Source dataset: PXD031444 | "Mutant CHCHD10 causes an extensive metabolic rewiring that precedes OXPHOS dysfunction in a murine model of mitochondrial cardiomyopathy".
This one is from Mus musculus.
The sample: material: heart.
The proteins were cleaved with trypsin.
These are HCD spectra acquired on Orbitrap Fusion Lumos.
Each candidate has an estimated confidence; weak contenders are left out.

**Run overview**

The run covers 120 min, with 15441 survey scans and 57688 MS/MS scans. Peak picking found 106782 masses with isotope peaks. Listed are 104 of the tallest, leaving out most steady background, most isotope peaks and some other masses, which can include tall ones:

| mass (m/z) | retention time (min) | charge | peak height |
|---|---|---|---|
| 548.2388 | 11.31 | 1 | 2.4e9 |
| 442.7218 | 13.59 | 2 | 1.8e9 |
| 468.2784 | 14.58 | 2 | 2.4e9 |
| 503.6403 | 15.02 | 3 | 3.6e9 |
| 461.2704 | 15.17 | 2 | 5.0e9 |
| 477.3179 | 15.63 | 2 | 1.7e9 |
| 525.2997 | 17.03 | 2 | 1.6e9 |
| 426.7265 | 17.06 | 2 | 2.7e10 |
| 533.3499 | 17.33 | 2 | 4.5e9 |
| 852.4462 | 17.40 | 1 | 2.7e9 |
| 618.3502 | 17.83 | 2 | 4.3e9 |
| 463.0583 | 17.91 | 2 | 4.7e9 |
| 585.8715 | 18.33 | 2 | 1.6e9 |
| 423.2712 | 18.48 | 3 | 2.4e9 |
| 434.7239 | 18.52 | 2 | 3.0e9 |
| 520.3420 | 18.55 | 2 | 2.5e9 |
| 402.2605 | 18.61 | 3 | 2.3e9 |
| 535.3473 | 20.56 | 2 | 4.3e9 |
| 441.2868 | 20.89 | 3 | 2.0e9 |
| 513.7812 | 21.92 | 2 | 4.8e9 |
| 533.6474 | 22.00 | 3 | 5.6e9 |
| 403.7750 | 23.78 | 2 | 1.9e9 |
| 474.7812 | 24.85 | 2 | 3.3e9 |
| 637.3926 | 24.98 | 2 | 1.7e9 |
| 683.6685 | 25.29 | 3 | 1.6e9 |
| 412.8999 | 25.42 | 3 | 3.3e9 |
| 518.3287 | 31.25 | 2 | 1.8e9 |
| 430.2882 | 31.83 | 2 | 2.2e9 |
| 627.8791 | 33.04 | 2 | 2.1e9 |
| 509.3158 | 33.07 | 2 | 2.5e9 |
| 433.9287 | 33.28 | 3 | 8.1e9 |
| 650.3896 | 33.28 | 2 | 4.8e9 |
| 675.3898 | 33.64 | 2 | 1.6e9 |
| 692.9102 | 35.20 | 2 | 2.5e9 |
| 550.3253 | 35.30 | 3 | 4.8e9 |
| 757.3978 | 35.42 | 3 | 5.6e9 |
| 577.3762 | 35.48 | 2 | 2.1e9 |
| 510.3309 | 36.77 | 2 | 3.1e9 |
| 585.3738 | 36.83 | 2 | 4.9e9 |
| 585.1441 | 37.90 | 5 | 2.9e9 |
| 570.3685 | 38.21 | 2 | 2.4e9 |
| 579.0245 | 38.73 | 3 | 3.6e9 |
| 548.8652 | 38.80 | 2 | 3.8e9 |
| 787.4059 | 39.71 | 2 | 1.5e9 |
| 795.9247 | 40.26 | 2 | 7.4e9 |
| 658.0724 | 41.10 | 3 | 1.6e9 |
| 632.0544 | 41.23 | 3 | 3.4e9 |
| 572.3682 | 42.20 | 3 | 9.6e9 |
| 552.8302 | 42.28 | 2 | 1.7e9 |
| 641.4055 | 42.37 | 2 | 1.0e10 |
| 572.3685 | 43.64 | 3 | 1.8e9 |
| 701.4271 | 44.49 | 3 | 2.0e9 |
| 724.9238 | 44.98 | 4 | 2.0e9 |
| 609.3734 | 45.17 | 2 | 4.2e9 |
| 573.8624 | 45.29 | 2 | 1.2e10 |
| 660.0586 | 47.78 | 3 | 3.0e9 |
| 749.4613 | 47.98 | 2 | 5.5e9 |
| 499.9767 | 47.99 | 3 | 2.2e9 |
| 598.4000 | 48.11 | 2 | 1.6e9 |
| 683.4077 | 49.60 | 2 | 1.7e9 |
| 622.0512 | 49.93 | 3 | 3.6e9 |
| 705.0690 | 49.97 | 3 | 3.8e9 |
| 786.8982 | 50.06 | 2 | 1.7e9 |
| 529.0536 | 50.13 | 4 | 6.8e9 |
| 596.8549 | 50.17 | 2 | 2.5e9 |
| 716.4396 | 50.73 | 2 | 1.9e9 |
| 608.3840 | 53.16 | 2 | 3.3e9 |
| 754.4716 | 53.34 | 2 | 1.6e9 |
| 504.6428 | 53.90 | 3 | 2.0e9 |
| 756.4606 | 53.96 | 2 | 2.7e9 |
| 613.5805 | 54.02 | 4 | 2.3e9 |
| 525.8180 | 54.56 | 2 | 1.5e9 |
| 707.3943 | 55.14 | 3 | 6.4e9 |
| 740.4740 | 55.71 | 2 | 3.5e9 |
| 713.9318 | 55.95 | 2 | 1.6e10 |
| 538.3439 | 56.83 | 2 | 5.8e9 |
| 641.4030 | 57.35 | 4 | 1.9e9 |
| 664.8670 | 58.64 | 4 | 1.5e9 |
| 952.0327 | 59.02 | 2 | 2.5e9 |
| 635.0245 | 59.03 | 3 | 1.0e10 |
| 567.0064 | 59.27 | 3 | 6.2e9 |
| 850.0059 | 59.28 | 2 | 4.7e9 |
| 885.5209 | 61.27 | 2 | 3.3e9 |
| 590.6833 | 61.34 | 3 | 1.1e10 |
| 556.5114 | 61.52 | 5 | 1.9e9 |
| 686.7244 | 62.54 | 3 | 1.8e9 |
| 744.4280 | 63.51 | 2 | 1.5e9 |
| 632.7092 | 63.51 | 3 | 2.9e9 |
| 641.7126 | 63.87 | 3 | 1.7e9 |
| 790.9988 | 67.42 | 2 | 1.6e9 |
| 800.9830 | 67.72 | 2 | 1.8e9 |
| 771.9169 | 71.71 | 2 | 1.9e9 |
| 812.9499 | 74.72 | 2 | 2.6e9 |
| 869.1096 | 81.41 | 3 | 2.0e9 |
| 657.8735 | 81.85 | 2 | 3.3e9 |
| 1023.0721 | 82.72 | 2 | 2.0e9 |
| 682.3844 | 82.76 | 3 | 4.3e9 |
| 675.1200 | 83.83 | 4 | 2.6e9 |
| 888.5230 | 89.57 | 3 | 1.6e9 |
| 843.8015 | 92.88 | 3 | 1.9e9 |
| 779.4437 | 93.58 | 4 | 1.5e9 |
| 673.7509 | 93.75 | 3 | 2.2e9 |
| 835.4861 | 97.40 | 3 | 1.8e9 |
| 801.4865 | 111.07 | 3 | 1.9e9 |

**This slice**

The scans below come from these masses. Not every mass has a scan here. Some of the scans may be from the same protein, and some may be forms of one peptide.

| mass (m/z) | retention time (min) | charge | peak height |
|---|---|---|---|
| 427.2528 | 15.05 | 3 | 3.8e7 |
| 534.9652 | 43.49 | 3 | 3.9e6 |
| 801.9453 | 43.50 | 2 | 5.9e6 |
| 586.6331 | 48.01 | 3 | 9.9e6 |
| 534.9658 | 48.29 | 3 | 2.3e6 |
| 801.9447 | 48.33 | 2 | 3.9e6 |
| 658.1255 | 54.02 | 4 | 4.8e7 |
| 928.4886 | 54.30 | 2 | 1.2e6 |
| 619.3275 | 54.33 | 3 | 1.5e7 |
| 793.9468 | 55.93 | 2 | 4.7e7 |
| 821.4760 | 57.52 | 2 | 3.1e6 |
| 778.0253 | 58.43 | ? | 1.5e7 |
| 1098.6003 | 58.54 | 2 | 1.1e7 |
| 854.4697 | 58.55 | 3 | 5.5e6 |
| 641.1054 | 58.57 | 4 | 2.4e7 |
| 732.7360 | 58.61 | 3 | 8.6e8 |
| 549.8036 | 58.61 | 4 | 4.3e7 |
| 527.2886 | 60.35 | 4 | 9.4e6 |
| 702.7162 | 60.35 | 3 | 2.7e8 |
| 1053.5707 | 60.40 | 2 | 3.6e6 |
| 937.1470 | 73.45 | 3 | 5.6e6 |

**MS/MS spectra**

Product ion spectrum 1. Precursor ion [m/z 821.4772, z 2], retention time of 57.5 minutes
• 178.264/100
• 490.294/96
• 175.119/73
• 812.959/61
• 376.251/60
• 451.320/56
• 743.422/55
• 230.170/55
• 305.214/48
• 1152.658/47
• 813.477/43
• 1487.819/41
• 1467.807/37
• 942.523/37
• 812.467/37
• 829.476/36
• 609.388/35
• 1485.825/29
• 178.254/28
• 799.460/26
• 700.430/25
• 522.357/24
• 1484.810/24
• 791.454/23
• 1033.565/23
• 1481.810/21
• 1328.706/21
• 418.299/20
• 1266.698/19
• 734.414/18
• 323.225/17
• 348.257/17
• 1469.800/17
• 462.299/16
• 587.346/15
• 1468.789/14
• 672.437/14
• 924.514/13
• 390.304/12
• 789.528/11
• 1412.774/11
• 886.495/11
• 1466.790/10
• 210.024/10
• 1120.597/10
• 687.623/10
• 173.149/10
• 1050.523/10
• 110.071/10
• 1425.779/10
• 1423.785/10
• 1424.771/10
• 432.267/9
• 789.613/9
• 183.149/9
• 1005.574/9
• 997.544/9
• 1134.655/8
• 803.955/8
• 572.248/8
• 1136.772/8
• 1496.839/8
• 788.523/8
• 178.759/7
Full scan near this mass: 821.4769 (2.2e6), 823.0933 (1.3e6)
Ranking: {"[+304.2071]-ANPIQ[+0.9840]GFSAK[+304.2071]": "confident, 99%"}
Matched peaks: 305.214 -> intact tag | 348.257 -> a1 | 376.251 -> b1 | 451.320 -> y1 | 462.299 -> a2 | 490.294 -> b2 | 522.357 -> y2 | 587.346 -> b3 | 609.388 -> y3 | 672.437 -> a4 | 700.430 -> b4 | 812.467 -> p-H2O(2+) | 812.959 -> p-NH3(2+) | 813.477 -> y5 | 829.476 -> b5 | 886.495 -> b6 | 924.514 -> y6-H2O | 942.523 -> y6 | 1005.574 -> a7 | 1033.565 -> b7 | 1120.597 -> b8 | 1134.655 -> y8-H2O | 1152.658 -> y8 | 1266.698 -> y9

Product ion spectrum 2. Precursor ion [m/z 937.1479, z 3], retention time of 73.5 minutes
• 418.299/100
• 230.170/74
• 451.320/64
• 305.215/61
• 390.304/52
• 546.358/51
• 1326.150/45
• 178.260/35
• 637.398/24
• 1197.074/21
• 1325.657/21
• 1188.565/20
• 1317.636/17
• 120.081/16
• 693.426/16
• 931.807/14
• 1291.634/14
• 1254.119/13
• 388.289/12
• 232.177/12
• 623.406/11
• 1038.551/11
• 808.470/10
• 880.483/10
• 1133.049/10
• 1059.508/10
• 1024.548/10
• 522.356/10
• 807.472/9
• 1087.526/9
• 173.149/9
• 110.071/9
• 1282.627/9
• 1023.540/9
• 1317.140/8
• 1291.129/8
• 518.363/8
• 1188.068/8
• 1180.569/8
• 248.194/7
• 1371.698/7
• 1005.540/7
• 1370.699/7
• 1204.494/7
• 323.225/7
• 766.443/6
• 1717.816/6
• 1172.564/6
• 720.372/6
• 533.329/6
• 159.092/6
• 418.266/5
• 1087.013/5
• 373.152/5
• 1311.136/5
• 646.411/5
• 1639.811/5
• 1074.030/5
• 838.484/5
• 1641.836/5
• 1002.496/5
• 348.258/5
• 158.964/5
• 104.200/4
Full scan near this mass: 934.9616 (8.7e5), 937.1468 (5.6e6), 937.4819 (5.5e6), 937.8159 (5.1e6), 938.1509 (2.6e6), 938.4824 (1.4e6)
Ranking: {"[+304.2071]-IQFNESFAEMNRGTNEWK[+304.2071]": "confident, 99%"}
Matched peaks: 120.081 -> imm(F) | 159.092 -> imm(W) | 305.215 -> intact tag | 390.304 -> a1 | 418.299 -> b1 | 451.320 -> y1 | 518.363 -> a2 | 546.358 -> b2 | 637.398 -> y2 | 693.426 -> b3 | 720.372 -> y9(2+) | 766.443 -> y3 | 807.472 -> b4 | 880.483 -> y4 | 1005.540 -> b6-H2O | 1023.540 -> b6 | 1024.548 -> b6+i | 1038.551 -> y6 | 1087.013 -> b16(2+) | 1188.068 -> y17-NH3(2+) | 1188.565 -> y17-NH3(2+)+i | 1370.699 -> b9 | 1371.698 -> b9+i | 1639.811 -> y11

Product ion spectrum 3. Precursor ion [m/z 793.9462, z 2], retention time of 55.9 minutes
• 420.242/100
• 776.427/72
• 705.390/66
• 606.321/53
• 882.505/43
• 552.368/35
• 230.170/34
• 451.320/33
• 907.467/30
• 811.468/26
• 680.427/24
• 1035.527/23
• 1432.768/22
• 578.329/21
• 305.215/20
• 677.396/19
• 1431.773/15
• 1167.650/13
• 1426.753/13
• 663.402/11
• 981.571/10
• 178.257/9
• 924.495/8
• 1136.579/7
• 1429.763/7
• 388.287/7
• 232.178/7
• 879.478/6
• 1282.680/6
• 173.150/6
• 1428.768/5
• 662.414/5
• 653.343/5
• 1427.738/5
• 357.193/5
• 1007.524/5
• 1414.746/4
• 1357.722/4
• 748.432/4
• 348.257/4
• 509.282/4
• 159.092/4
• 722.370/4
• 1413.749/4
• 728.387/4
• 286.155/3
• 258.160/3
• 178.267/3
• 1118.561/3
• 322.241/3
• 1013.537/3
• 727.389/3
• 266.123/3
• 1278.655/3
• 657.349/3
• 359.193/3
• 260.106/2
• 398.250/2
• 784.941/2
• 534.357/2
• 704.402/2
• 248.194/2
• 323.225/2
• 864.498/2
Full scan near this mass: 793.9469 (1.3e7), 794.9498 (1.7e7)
Ranking: {"[+304.2071]-DWVAMQTK[+304.2071]": "confident, 99%"}
Matched peaks: 159.092 -> imm(W) | 258.160 -> WV-CO internal | 260.106 -> MQ internal | 286.155 -> WV internal | 305.215 -> intact tag | 357.193 -> WVA internal | 420.242 -> b1 | 451.320 -> y1 | 534.357 -> y2-H2O | 552.368 -> y2 | 578.329 -> a2 | 606.321 -> b2 | 662.414 -> y3-H2O | 663.402 -> y3-NH3 | 677.396 -> a3 | 680.427 -> y3 | 705.390 -> b3 | 748.432 -> a4 | 776.427 -> b4 | 784.941 -> p-H2O(2+) | 811.468 -> y4 | 864.498 -> y5-H2O | 879.478 -> a5 | 882.505 -> y5 | 907.467 -> b5 | 981.571 -> y6 | 1035.527 -> b6 | 1118.561 -> b7-H2O | 1136.579 -> b7 | 1167.650 -> y7

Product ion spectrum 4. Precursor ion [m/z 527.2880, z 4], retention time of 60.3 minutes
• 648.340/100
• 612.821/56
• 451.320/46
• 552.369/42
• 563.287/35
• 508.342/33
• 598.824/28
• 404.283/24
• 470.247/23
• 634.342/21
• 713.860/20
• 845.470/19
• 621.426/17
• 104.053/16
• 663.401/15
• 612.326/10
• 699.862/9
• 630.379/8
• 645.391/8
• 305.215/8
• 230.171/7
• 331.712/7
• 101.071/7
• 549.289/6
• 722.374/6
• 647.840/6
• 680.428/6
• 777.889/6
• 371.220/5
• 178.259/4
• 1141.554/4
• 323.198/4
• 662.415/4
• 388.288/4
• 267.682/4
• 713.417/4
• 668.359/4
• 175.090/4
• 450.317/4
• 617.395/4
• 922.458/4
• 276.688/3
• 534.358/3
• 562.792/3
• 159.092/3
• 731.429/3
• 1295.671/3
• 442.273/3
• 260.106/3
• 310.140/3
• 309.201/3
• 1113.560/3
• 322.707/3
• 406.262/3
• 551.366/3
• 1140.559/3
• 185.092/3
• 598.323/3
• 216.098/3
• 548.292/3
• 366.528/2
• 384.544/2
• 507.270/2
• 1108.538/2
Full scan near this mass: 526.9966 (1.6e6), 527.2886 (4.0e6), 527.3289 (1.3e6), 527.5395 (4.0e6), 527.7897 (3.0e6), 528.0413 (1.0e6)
Against scan 3, the neutral mass is about 519.25 Da heavier. Recurring here: scan 3's y1, y2 and y3. Moved by the same mass: scan 3's b4 to 1295.671 (b8 here).
Ranking: {"[+304.2071]-TFDRDWVAMQTK[+304.2071]": "confident, 99%"}
Matched peaks: 101.071 -> imm(Q) | 104.053 -> imm(M) | 159.092 -> imm(W) | 260.106 -> MQ internal | 267.682 -> y2-H2O(2+) | 276.688 -> y2(2+) | 305.215 -> intact tag | 331.712 -> y3-H2O(2+) | 406.262 -> b1 | 451.320 -> y1 | 470.247 -> b5(2+) | 534.358 -> y2-H2O | 552.369 -> y2 | 563.287 -> b6(2+) | 612.821 -> b7(2+) | 648.340 -> b8(2+) | 662.415 -> y3-H2O | 663.401 -> y3-NH3 | 668.359 -> b3 | 680.428 -> y3 | 713.860 -> b9(2+) | 777.889 -> b10(2+) | 922.458 -> b5-NH3 | 1108.538 -> b6-NH3 | 1295.671 -> b8

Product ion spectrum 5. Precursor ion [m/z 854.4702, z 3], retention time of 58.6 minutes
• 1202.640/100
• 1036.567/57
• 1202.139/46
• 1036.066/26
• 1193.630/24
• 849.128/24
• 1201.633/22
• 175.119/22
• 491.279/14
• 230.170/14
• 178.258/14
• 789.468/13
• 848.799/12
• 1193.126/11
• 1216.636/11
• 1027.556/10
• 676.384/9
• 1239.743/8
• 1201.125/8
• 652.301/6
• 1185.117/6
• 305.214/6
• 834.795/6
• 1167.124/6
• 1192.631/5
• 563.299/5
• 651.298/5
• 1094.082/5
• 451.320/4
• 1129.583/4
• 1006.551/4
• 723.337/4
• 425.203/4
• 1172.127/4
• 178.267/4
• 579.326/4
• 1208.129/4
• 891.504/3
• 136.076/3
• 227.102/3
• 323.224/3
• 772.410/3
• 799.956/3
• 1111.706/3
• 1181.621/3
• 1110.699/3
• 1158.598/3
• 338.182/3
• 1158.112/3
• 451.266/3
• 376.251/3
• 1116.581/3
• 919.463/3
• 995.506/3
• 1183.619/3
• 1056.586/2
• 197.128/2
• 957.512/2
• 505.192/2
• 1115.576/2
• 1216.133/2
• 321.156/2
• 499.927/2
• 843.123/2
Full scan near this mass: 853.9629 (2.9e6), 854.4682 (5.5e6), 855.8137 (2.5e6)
Ranking: {"[+304.2071]-ADWSSLSRDEK[+304.2071]VQLYR": "confident, 99%"}
Matched peaks: 136.076 -> imm(Y) | 175.119 -> y1 | 305.214 -> intact tag | 321.156 -> y2-NH3 | 338.182 -> y2 | 376.251 -> b1 | 451.266 -> y3 | 491.279 -> b2 | 579.326 -> y4 | 848.799 -> p-NH3(3+) | 849.128 -> p-NH3(3+)+i | 1027.556 -> y14-NH3(2+) | 1036.066 -> y14(2+) | 1036.567 -> y14(2+)+i | 1110.699 -> y6 | 1111.706 -> y6+i | 1239.743 -> y7

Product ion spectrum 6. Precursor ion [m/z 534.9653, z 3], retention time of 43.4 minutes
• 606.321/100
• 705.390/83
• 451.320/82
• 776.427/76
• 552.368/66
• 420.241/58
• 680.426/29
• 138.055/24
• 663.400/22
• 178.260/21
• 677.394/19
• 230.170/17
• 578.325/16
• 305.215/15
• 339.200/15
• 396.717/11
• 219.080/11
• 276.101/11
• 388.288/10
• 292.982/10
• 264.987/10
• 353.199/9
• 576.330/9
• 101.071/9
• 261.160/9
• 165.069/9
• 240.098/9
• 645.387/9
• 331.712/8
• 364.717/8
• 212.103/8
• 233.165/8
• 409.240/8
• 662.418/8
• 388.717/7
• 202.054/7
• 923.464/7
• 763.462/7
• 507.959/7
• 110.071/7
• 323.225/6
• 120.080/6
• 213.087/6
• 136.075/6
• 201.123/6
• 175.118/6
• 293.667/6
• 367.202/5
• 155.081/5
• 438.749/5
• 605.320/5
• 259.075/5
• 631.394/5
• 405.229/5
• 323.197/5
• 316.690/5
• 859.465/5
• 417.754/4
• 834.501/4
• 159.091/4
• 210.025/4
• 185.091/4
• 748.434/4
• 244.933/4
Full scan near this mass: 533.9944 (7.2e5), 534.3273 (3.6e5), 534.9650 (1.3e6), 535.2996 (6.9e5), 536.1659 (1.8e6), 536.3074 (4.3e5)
Against scan 3, the neutral mass is about 16.00 Da heavier. Recurring here: scan 3's b1, b2, b3, b4, y1, y2 and y3. Moved by the same mass: scan 3's b5 to 923.464.
Ranking: {"[+304.2071]-DWVAM[+15.9949]QTK[+304.2071]": "confident, 99%"}
Matched peaks: 101.071 -> imm(Q) | 159.091 -> imm(W) | 219.080 -> AM[+15.9949] internal | 276.101 -> M[+15.9949]Q internal | 305.215 -> intact tag | 331.712 -> y3-H2O(2+) | 405.229 -> y4-H2O(2+) | 420.241 -> b1 | 451.320 -> y1 | 552.368 -> y2 | 578.325 -> a2 | 606.321 -> b2 | 662.418 -> y3-H2O | 663.400 -> y3-NH3 | 677.394 -> a3 | 680.426 -> y3 | 705.390 -> b3 | 748.434 -> a4 | 763.462 -> y4-CH4SO | 776.427 -> b4 | 834.501 -> y5-CH4SO | 859.465 -> b5-CH4SO | 923.464 -> b5

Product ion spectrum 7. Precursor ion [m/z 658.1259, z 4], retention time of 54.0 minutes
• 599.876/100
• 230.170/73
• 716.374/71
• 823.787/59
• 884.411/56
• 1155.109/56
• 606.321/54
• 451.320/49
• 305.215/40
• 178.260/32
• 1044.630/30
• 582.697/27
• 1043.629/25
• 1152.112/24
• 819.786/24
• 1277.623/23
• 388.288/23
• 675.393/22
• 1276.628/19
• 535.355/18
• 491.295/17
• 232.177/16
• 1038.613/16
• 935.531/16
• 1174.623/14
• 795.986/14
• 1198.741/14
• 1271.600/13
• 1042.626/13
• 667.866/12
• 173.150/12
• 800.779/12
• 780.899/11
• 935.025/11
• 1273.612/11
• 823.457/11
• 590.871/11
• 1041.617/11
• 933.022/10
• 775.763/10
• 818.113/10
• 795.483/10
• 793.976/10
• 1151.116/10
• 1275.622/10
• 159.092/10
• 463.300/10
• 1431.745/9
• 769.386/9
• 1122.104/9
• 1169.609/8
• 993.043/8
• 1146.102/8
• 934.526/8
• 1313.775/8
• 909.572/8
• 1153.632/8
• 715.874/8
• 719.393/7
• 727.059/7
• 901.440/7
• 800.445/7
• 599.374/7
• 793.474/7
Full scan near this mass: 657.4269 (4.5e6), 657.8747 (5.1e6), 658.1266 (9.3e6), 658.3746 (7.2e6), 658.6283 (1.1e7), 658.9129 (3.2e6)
Ranking: {"[+304.2071]-WDYDK[+304.2071]N[+0.9840]EWK[+304.2071]K[+304.2071]": "confident, 99%"}
Matched peaks: 159.092 -> imm(W) | 305.215 -> intact tag | 451.320 -> y1 | 463.300 -> a1 | 491.295 -> b1 | 535.355 -> y3(2+) | 582.697 -> y6(3+) | 590.871 -> y4-H2O(2+) | 599.876 -> y4(2+) | 606.321 -> b2 | 675.393 -> y8(3+) | 716.374 -> b6(2+) | 727.059 -> b9(3+) | 769.386 -> b3 | 780.899 -> b7(2+) | 884.411 -> b4 | 1198.741 -> y4 | 1313.775 -> y5 | 1431.745 -> b6

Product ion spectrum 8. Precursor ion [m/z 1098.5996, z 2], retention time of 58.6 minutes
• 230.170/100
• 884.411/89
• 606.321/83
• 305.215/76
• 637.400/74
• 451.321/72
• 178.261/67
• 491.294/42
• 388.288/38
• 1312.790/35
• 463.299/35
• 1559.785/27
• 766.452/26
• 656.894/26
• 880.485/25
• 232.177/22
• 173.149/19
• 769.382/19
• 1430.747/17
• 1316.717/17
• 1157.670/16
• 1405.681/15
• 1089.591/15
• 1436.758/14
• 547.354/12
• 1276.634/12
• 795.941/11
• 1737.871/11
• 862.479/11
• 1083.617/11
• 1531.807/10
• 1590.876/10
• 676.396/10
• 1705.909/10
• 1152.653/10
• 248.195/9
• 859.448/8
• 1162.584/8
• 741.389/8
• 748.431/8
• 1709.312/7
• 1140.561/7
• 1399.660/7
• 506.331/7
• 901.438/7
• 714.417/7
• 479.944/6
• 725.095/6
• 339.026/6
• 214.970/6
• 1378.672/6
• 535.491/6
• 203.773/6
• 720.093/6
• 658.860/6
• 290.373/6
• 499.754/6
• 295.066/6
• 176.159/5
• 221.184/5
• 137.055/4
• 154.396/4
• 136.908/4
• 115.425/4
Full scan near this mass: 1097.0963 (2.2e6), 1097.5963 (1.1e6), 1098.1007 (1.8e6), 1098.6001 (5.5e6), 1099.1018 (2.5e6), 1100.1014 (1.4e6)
Compared with scan 7, this peptide measures about 433.29 Da lighter. Shared peaks include that scan's b1, b2, b3, b4 and y1. Moved by the same mass: that scan's y5 to 880.485 (y4 here).
Ranking: {"[+304.2071]-WDYDK[+304.2071]NEWK[+304.2071]": "confident, 99%"}
Matched peaks: 305.215 -> intact tag | 451.321 -> y1 | 463.299 -> a1 | 491.294 -> b1 | 547.354 -> K[+304.2071]N internal | 606.321 -> b2 | 637.400 -> y2 | 656.894 -> y5(2+) | 658.860 -> b5(2+) | 676.396 -> K[+304.2071]NE internal | 714.417 -> y6(2+) | 741.389 -> a3 | 748.431 -> y3-H2O | 766.452 -> y3 | 769.382 -> b3 | 795.941 -> y7(2+) | 862.479 -> y4-H2O | 880.485 -> y4 | 884.411 -> b4 | 1089.591 -> p-H2O(2+) | 1312.790 -> y5 | 1316.717 -> b5 | 1430.747 -> b6 | 1531.807 -> a7 | 1559.785 -> b7 | 1590.876 -> y7 | 1705.909 -> y8

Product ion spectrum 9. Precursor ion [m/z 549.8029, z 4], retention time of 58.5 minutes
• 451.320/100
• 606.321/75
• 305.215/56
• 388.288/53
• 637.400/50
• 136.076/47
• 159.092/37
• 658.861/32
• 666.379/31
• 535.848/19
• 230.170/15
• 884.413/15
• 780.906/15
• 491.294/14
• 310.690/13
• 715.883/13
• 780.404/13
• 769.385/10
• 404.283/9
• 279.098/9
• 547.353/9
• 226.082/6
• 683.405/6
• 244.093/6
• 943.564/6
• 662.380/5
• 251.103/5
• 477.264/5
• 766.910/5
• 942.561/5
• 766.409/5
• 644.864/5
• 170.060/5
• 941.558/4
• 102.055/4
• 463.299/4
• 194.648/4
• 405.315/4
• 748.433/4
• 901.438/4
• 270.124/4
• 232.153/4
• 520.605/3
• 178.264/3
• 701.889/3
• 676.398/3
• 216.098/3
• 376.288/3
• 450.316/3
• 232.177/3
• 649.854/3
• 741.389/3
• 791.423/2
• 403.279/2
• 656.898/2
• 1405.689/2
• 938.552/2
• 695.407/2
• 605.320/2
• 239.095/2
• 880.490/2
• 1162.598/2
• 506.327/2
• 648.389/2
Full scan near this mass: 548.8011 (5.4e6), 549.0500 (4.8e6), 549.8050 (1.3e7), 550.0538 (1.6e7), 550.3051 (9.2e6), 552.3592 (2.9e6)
The same neutral mass as scan 8, in a different charge state and at about the same time. Shared peaks include that scan's b2, b3, b4, b5(2+), y1, y2, y4 and y5(2+).
Ranking: {"[+304.2071]-WDYDK[+304.2071]NEWK[+304.2071]": "confident, 99%"}
Matched peaks: 102.055 -> imm(E) | 136.076 -> imm(Y) | 159.092 -> imm(W) | 216.098 -> NE-CO internal | 226.082 -> NE-H2O internal | 244.093 -> NE internal | 251.103 -> DY-CO internal | 279.098 -> DY internal | 305.215 -> intact tag | 310.690 -> y2-NH3(2+) | 451.320 -> y1 | 463.299 -> a1 | 491.294 -> b1 | 547.353 -> K[+304.2071]N internal | 606.321 -> b2 | 637.400 -> y2 | 648.389 -> y5-NH3(2+) | 649.854 -> b5-H2O(2+) | 656.898 -> y5(2+) | 658.861 -> b5(2+) | 662.380 -> DK[+304.2071]N internal | 676.398 -> K[+304.2071]NE internal | 715.883 -> b6(2+) | 741.389 -> a3 | 748.433 -> y3-H2O | 769.385 -> b3 | 780.404 -> b7(2+) | 780.906 -> b7(2+)+i | 791.423 -> DK[+304.2071]NE internal | 880.490 -> y4 | 884.413 -> b4

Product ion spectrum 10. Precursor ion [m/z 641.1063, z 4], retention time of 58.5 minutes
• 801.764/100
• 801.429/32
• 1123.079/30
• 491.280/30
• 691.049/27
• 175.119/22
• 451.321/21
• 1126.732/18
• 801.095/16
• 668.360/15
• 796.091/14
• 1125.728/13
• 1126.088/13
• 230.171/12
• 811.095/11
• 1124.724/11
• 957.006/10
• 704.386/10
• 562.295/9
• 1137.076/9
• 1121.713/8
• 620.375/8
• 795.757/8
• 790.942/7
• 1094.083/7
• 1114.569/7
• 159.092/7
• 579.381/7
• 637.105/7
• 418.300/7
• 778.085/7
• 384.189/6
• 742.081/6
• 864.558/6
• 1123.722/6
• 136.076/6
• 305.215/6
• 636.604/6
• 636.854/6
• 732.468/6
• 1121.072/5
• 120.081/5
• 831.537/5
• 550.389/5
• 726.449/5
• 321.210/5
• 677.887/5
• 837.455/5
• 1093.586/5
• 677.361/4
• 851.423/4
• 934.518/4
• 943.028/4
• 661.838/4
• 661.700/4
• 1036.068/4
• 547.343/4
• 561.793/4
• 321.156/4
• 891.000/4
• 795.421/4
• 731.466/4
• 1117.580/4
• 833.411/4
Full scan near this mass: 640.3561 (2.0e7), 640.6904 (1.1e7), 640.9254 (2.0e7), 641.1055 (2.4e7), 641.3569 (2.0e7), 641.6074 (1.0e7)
The same neutral mass as scan 5, at another charge and at about the same time. Recurring here: that scan's b2, y1 and y14(2+).
Ranking: {"[+304.2071]-ADWSSLSRDEK[+304.2071]VQLYR": "confident, 99%"}
Matched peaks: 136.076 -> imm(Y) | 159.092 -> imm(W) | 175.119 -> y1 | 305.215 -> intact tag | 321.156 -> y2-NH3 | 491.280 -> b2 | 547.343 -> y6-NH3(2+) | 562.295 -> y4-NH3 | 620.375 -> y7(2+) | 636.604 -> p-H2O(4+) | 636.854 -> p-NH3(4+) | 637.105 -> p-NH3(4+)+i | 661.700 -> b12(3+) | 661.838 -> b9(2+) | 677.361 -> b3 | 677.887 -> y8(2+) | 691.049 -> y14(3+) | 704.386 -> b13(3+) | 742.081 -> b14(3+) | 790.942 -> y10-NH3(2+) | 833.411 -> b5-H2O | 851.423 -> b5 | 891.000 -> y12-NH3(2+) | 934.518 -> y13-NH3(2+) | 943.028 -> y13(2+) | 1036.068 -> y14(2+) | 1093.586 -> y15(2+) | 1094.083 -> y15(2+)+i

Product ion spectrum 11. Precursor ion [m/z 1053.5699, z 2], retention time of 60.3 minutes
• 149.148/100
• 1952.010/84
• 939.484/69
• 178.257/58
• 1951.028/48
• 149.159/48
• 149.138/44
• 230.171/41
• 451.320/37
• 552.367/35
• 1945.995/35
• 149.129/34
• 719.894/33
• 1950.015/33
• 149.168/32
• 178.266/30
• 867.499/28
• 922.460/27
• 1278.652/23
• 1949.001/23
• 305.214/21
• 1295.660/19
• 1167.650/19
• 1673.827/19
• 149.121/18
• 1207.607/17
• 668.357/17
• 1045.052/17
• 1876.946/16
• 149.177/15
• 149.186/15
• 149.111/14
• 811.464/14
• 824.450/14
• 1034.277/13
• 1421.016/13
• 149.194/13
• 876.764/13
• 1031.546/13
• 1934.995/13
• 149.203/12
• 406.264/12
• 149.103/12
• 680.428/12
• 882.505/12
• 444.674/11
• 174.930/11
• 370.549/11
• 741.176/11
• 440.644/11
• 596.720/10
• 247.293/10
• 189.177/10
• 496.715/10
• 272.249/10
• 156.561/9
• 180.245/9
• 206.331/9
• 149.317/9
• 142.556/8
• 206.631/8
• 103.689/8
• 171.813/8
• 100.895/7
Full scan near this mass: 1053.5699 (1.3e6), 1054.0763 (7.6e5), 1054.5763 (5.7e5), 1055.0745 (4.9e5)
Same neutral mass as scan 4, in a different charge state and at about the same time. Recurring here: scan 4's b1, b3, b8, y1, y2 and y3.
Ranking: {"[+304.2071]-TFDRDWVAMQTK[+304.2071]": "confident, 99%"}
Matched peaks: 305.214 -> intact tag | 406.264 -> b1 | 451.320 -> y1 | 552.367 -> y2 | 668.357 -> b3 | 680.428 -> y3 | 719.894 -> y9(2+) | 811.464 -> y4 | 824.450 -> b4 | 882.505 -> y5 | 922.460 -> b5-NH3 | 939.484 -> b5 | 1045.052 -> p-NH3(2+) | 1167.650 -> y7 | 1207.607 -> b7-NH3 | 1278.652 -> b8-NH3 | 1295.660 -> b8

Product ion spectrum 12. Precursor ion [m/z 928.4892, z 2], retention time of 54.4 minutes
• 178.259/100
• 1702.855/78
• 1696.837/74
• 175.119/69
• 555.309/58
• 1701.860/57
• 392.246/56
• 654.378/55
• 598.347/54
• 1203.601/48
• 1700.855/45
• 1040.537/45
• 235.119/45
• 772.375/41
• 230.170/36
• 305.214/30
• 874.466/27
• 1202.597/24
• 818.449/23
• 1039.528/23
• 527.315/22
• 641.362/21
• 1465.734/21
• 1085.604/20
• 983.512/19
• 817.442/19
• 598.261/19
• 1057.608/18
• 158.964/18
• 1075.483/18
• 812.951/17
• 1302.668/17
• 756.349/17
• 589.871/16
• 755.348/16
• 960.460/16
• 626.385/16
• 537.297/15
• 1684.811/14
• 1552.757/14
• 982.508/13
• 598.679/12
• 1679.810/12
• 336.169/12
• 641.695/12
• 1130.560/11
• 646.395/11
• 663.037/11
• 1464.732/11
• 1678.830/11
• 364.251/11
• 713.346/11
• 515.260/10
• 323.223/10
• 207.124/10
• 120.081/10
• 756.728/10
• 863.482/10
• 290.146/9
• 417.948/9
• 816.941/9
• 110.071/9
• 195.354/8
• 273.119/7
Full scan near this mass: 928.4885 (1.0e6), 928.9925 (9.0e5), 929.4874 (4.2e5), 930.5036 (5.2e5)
Ranking: {"[+304.2071]-SYVYGPIPHTFDR": "confident, 99%"}
Matched peaks: 110.071 -> imm(H) | 120.081 -> imm(F) | 175.119 -> y1 | 273.119 -> y2-NH3 | 290.146 -> y2 | 305.214 -> intact tag | 336.169 -> PHT internal | 364.251 -> a1 | 392.246 -> b1 | 527.315 -> a2 | 537.297 -> b2-H2O | 555.309 -> b2 | 598.261 -> PHTFD internal | 626.385 -> a3 | 654.378 -> b3 | 755.348 -> y6-NH3 | 772.375 -> y6 | 817.442 -> b4 | 874.466 -> b5 | 982.508 -> y8 | 1039.528 -> y9 | 1202.597 -> y10 | 1464.732 -> y12

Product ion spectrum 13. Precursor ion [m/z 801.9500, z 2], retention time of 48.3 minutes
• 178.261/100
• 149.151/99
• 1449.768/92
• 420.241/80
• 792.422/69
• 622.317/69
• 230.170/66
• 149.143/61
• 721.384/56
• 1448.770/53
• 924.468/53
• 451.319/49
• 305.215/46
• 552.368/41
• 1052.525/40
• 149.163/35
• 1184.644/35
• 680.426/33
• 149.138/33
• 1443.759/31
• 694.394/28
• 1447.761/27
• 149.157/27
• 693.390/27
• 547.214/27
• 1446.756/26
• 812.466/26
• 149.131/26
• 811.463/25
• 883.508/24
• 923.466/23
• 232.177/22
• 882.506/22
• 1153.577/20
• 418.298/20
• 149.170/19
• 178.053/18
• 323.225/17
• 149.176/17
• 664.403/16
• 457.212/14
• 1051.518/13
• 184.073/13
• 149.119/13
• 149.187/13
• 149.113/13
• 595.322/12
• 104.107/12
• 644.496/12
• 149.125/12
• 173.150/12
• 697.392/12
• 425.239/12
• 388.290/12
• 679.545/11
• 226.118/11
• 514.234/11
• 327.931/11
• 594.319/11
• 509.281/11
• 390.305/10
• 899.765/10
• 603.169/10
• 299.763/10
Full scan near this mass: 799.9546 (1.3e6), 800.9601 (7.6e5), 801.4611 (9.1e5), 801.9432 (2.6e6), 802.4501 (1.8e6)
The same neutral mass as scan 6, at another charge, but 5 min later. A modification may sit on another residue here, which would move the fragments between the two sites. Shared peaks include that scan's b1, b5, y1, y2 and y3.
Ranking: {"[+304.2071]-DW[+15.9949]VAMQTK[+304.2071]": "probable, 90%"}
Matched peaks: 305.215 -> intact tag | 420.241 -> b1 | 451.319 -> y1 | 552.368 -> y2 | 594.319 -> a2 | 622.317 -> b2 | 680.426 -> y3 | 693.390 -> a3 | 721.384 -> b3 | 792.422 -> b4 | 811.463 -> y4 | 812.466 -> y4+i | 882.506 -> y5 | 883.508 -> y5+i | 923.466 -> b5 | 1051.518 -> b6

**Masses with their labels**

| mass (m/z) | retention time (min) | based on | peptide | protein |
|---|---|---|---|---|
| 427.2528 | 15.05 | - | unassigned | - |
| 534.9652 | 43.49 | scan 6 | [+304.2071]-DWVAM[+15.9949]QTK[+304.2071] | Cox4i1 |
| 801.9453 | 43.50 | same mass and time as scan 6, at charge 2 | [+304.2071]-DWVAM[+15.9949]QTK[+304.2071] | Cox4i1 |
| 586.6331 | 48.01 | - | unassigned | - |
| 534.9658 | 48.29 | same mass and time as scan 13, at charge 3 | [+304.2071]-DW[+15.9949]VAMQTK[+304.2071] | Cox4i1 |
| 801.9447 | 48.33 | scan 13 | [+304.2071]-DW[+15.9949]VAMQTK[+304.2071] | Cox4i1 |
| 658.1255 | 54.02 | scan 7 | [+304.2071]-WDYDK[+304.2071]N[+0.9840]EWK[+304.2071]K[+304.2071] | Cox4i1 |
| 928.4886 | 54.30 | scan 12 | [+304.2071]-SYVYGPIPHTFDR | Cox4i1 |
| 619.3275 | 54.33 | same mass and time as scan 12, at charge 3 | [+304.2071]-SYVYGPIPHTFDR | Cox4i1 |
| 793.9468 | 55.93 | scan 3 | [+304.2071]-DWVAMQTK[+304.2071] | Cox4i1 |
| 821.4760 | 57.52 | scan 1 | [+304.2071]-ANPIQ[+0.9840]GFSAK[+304.2071] | Cox4i1 |
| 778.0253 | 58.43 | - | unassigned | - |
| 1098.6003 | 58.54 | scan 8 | [+304.2071]-WDYDK[+304.2071]NEWK[+304.2071] | Cox4i1 |
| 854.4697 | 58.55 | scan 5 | [+304.2071]-ADWSSLSRDEK[+304.2071]VQLYR | Cox4i1 |
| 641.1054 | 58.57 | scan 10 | [+304.2071]-ADWSSLSRDEK[+304.2071]VQLYR | Cox4i1 |
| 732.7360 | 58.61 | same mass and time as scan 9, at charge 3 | [+304.2071]-WDYDK[+304.2071]NEWK[+304.2071] | Cox4i1 |
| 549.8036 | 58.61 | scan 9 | [+304.2071]-WDYDK[+304.2071]NEWK[+304.2071] | Cox4i1 |
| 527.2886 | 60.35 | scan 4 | [+304.2071]-TFDRDWVAMQTK[+304.2071] | Cox4i1 |
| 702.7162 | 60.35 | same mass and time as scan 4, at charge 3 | [+304.2071]-TFDRDWVAMQTK[+304.2071] | Cox4i1 |
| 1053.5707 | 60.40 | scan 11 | [+304.2071]-TFDRDWVAMQTK[+304.2071] | Cox4i1 |
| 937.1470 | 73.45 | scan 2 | [+304.2071]-IQFNESFAEMNRGTNEWK[+304.2071] | Cox4i1 |

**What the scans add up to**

- Scans 1, 2, 3, 4, 5, 6, 7, 8, 9, 10, 11, 12 and 13: 8 peptides of Cytochrome c oxidase subunit 4 isoform 1, mitochondrial (Cox4i1, P19783). These scans cover residues 68-101, 123-143 and 150-169 of its 169 residues.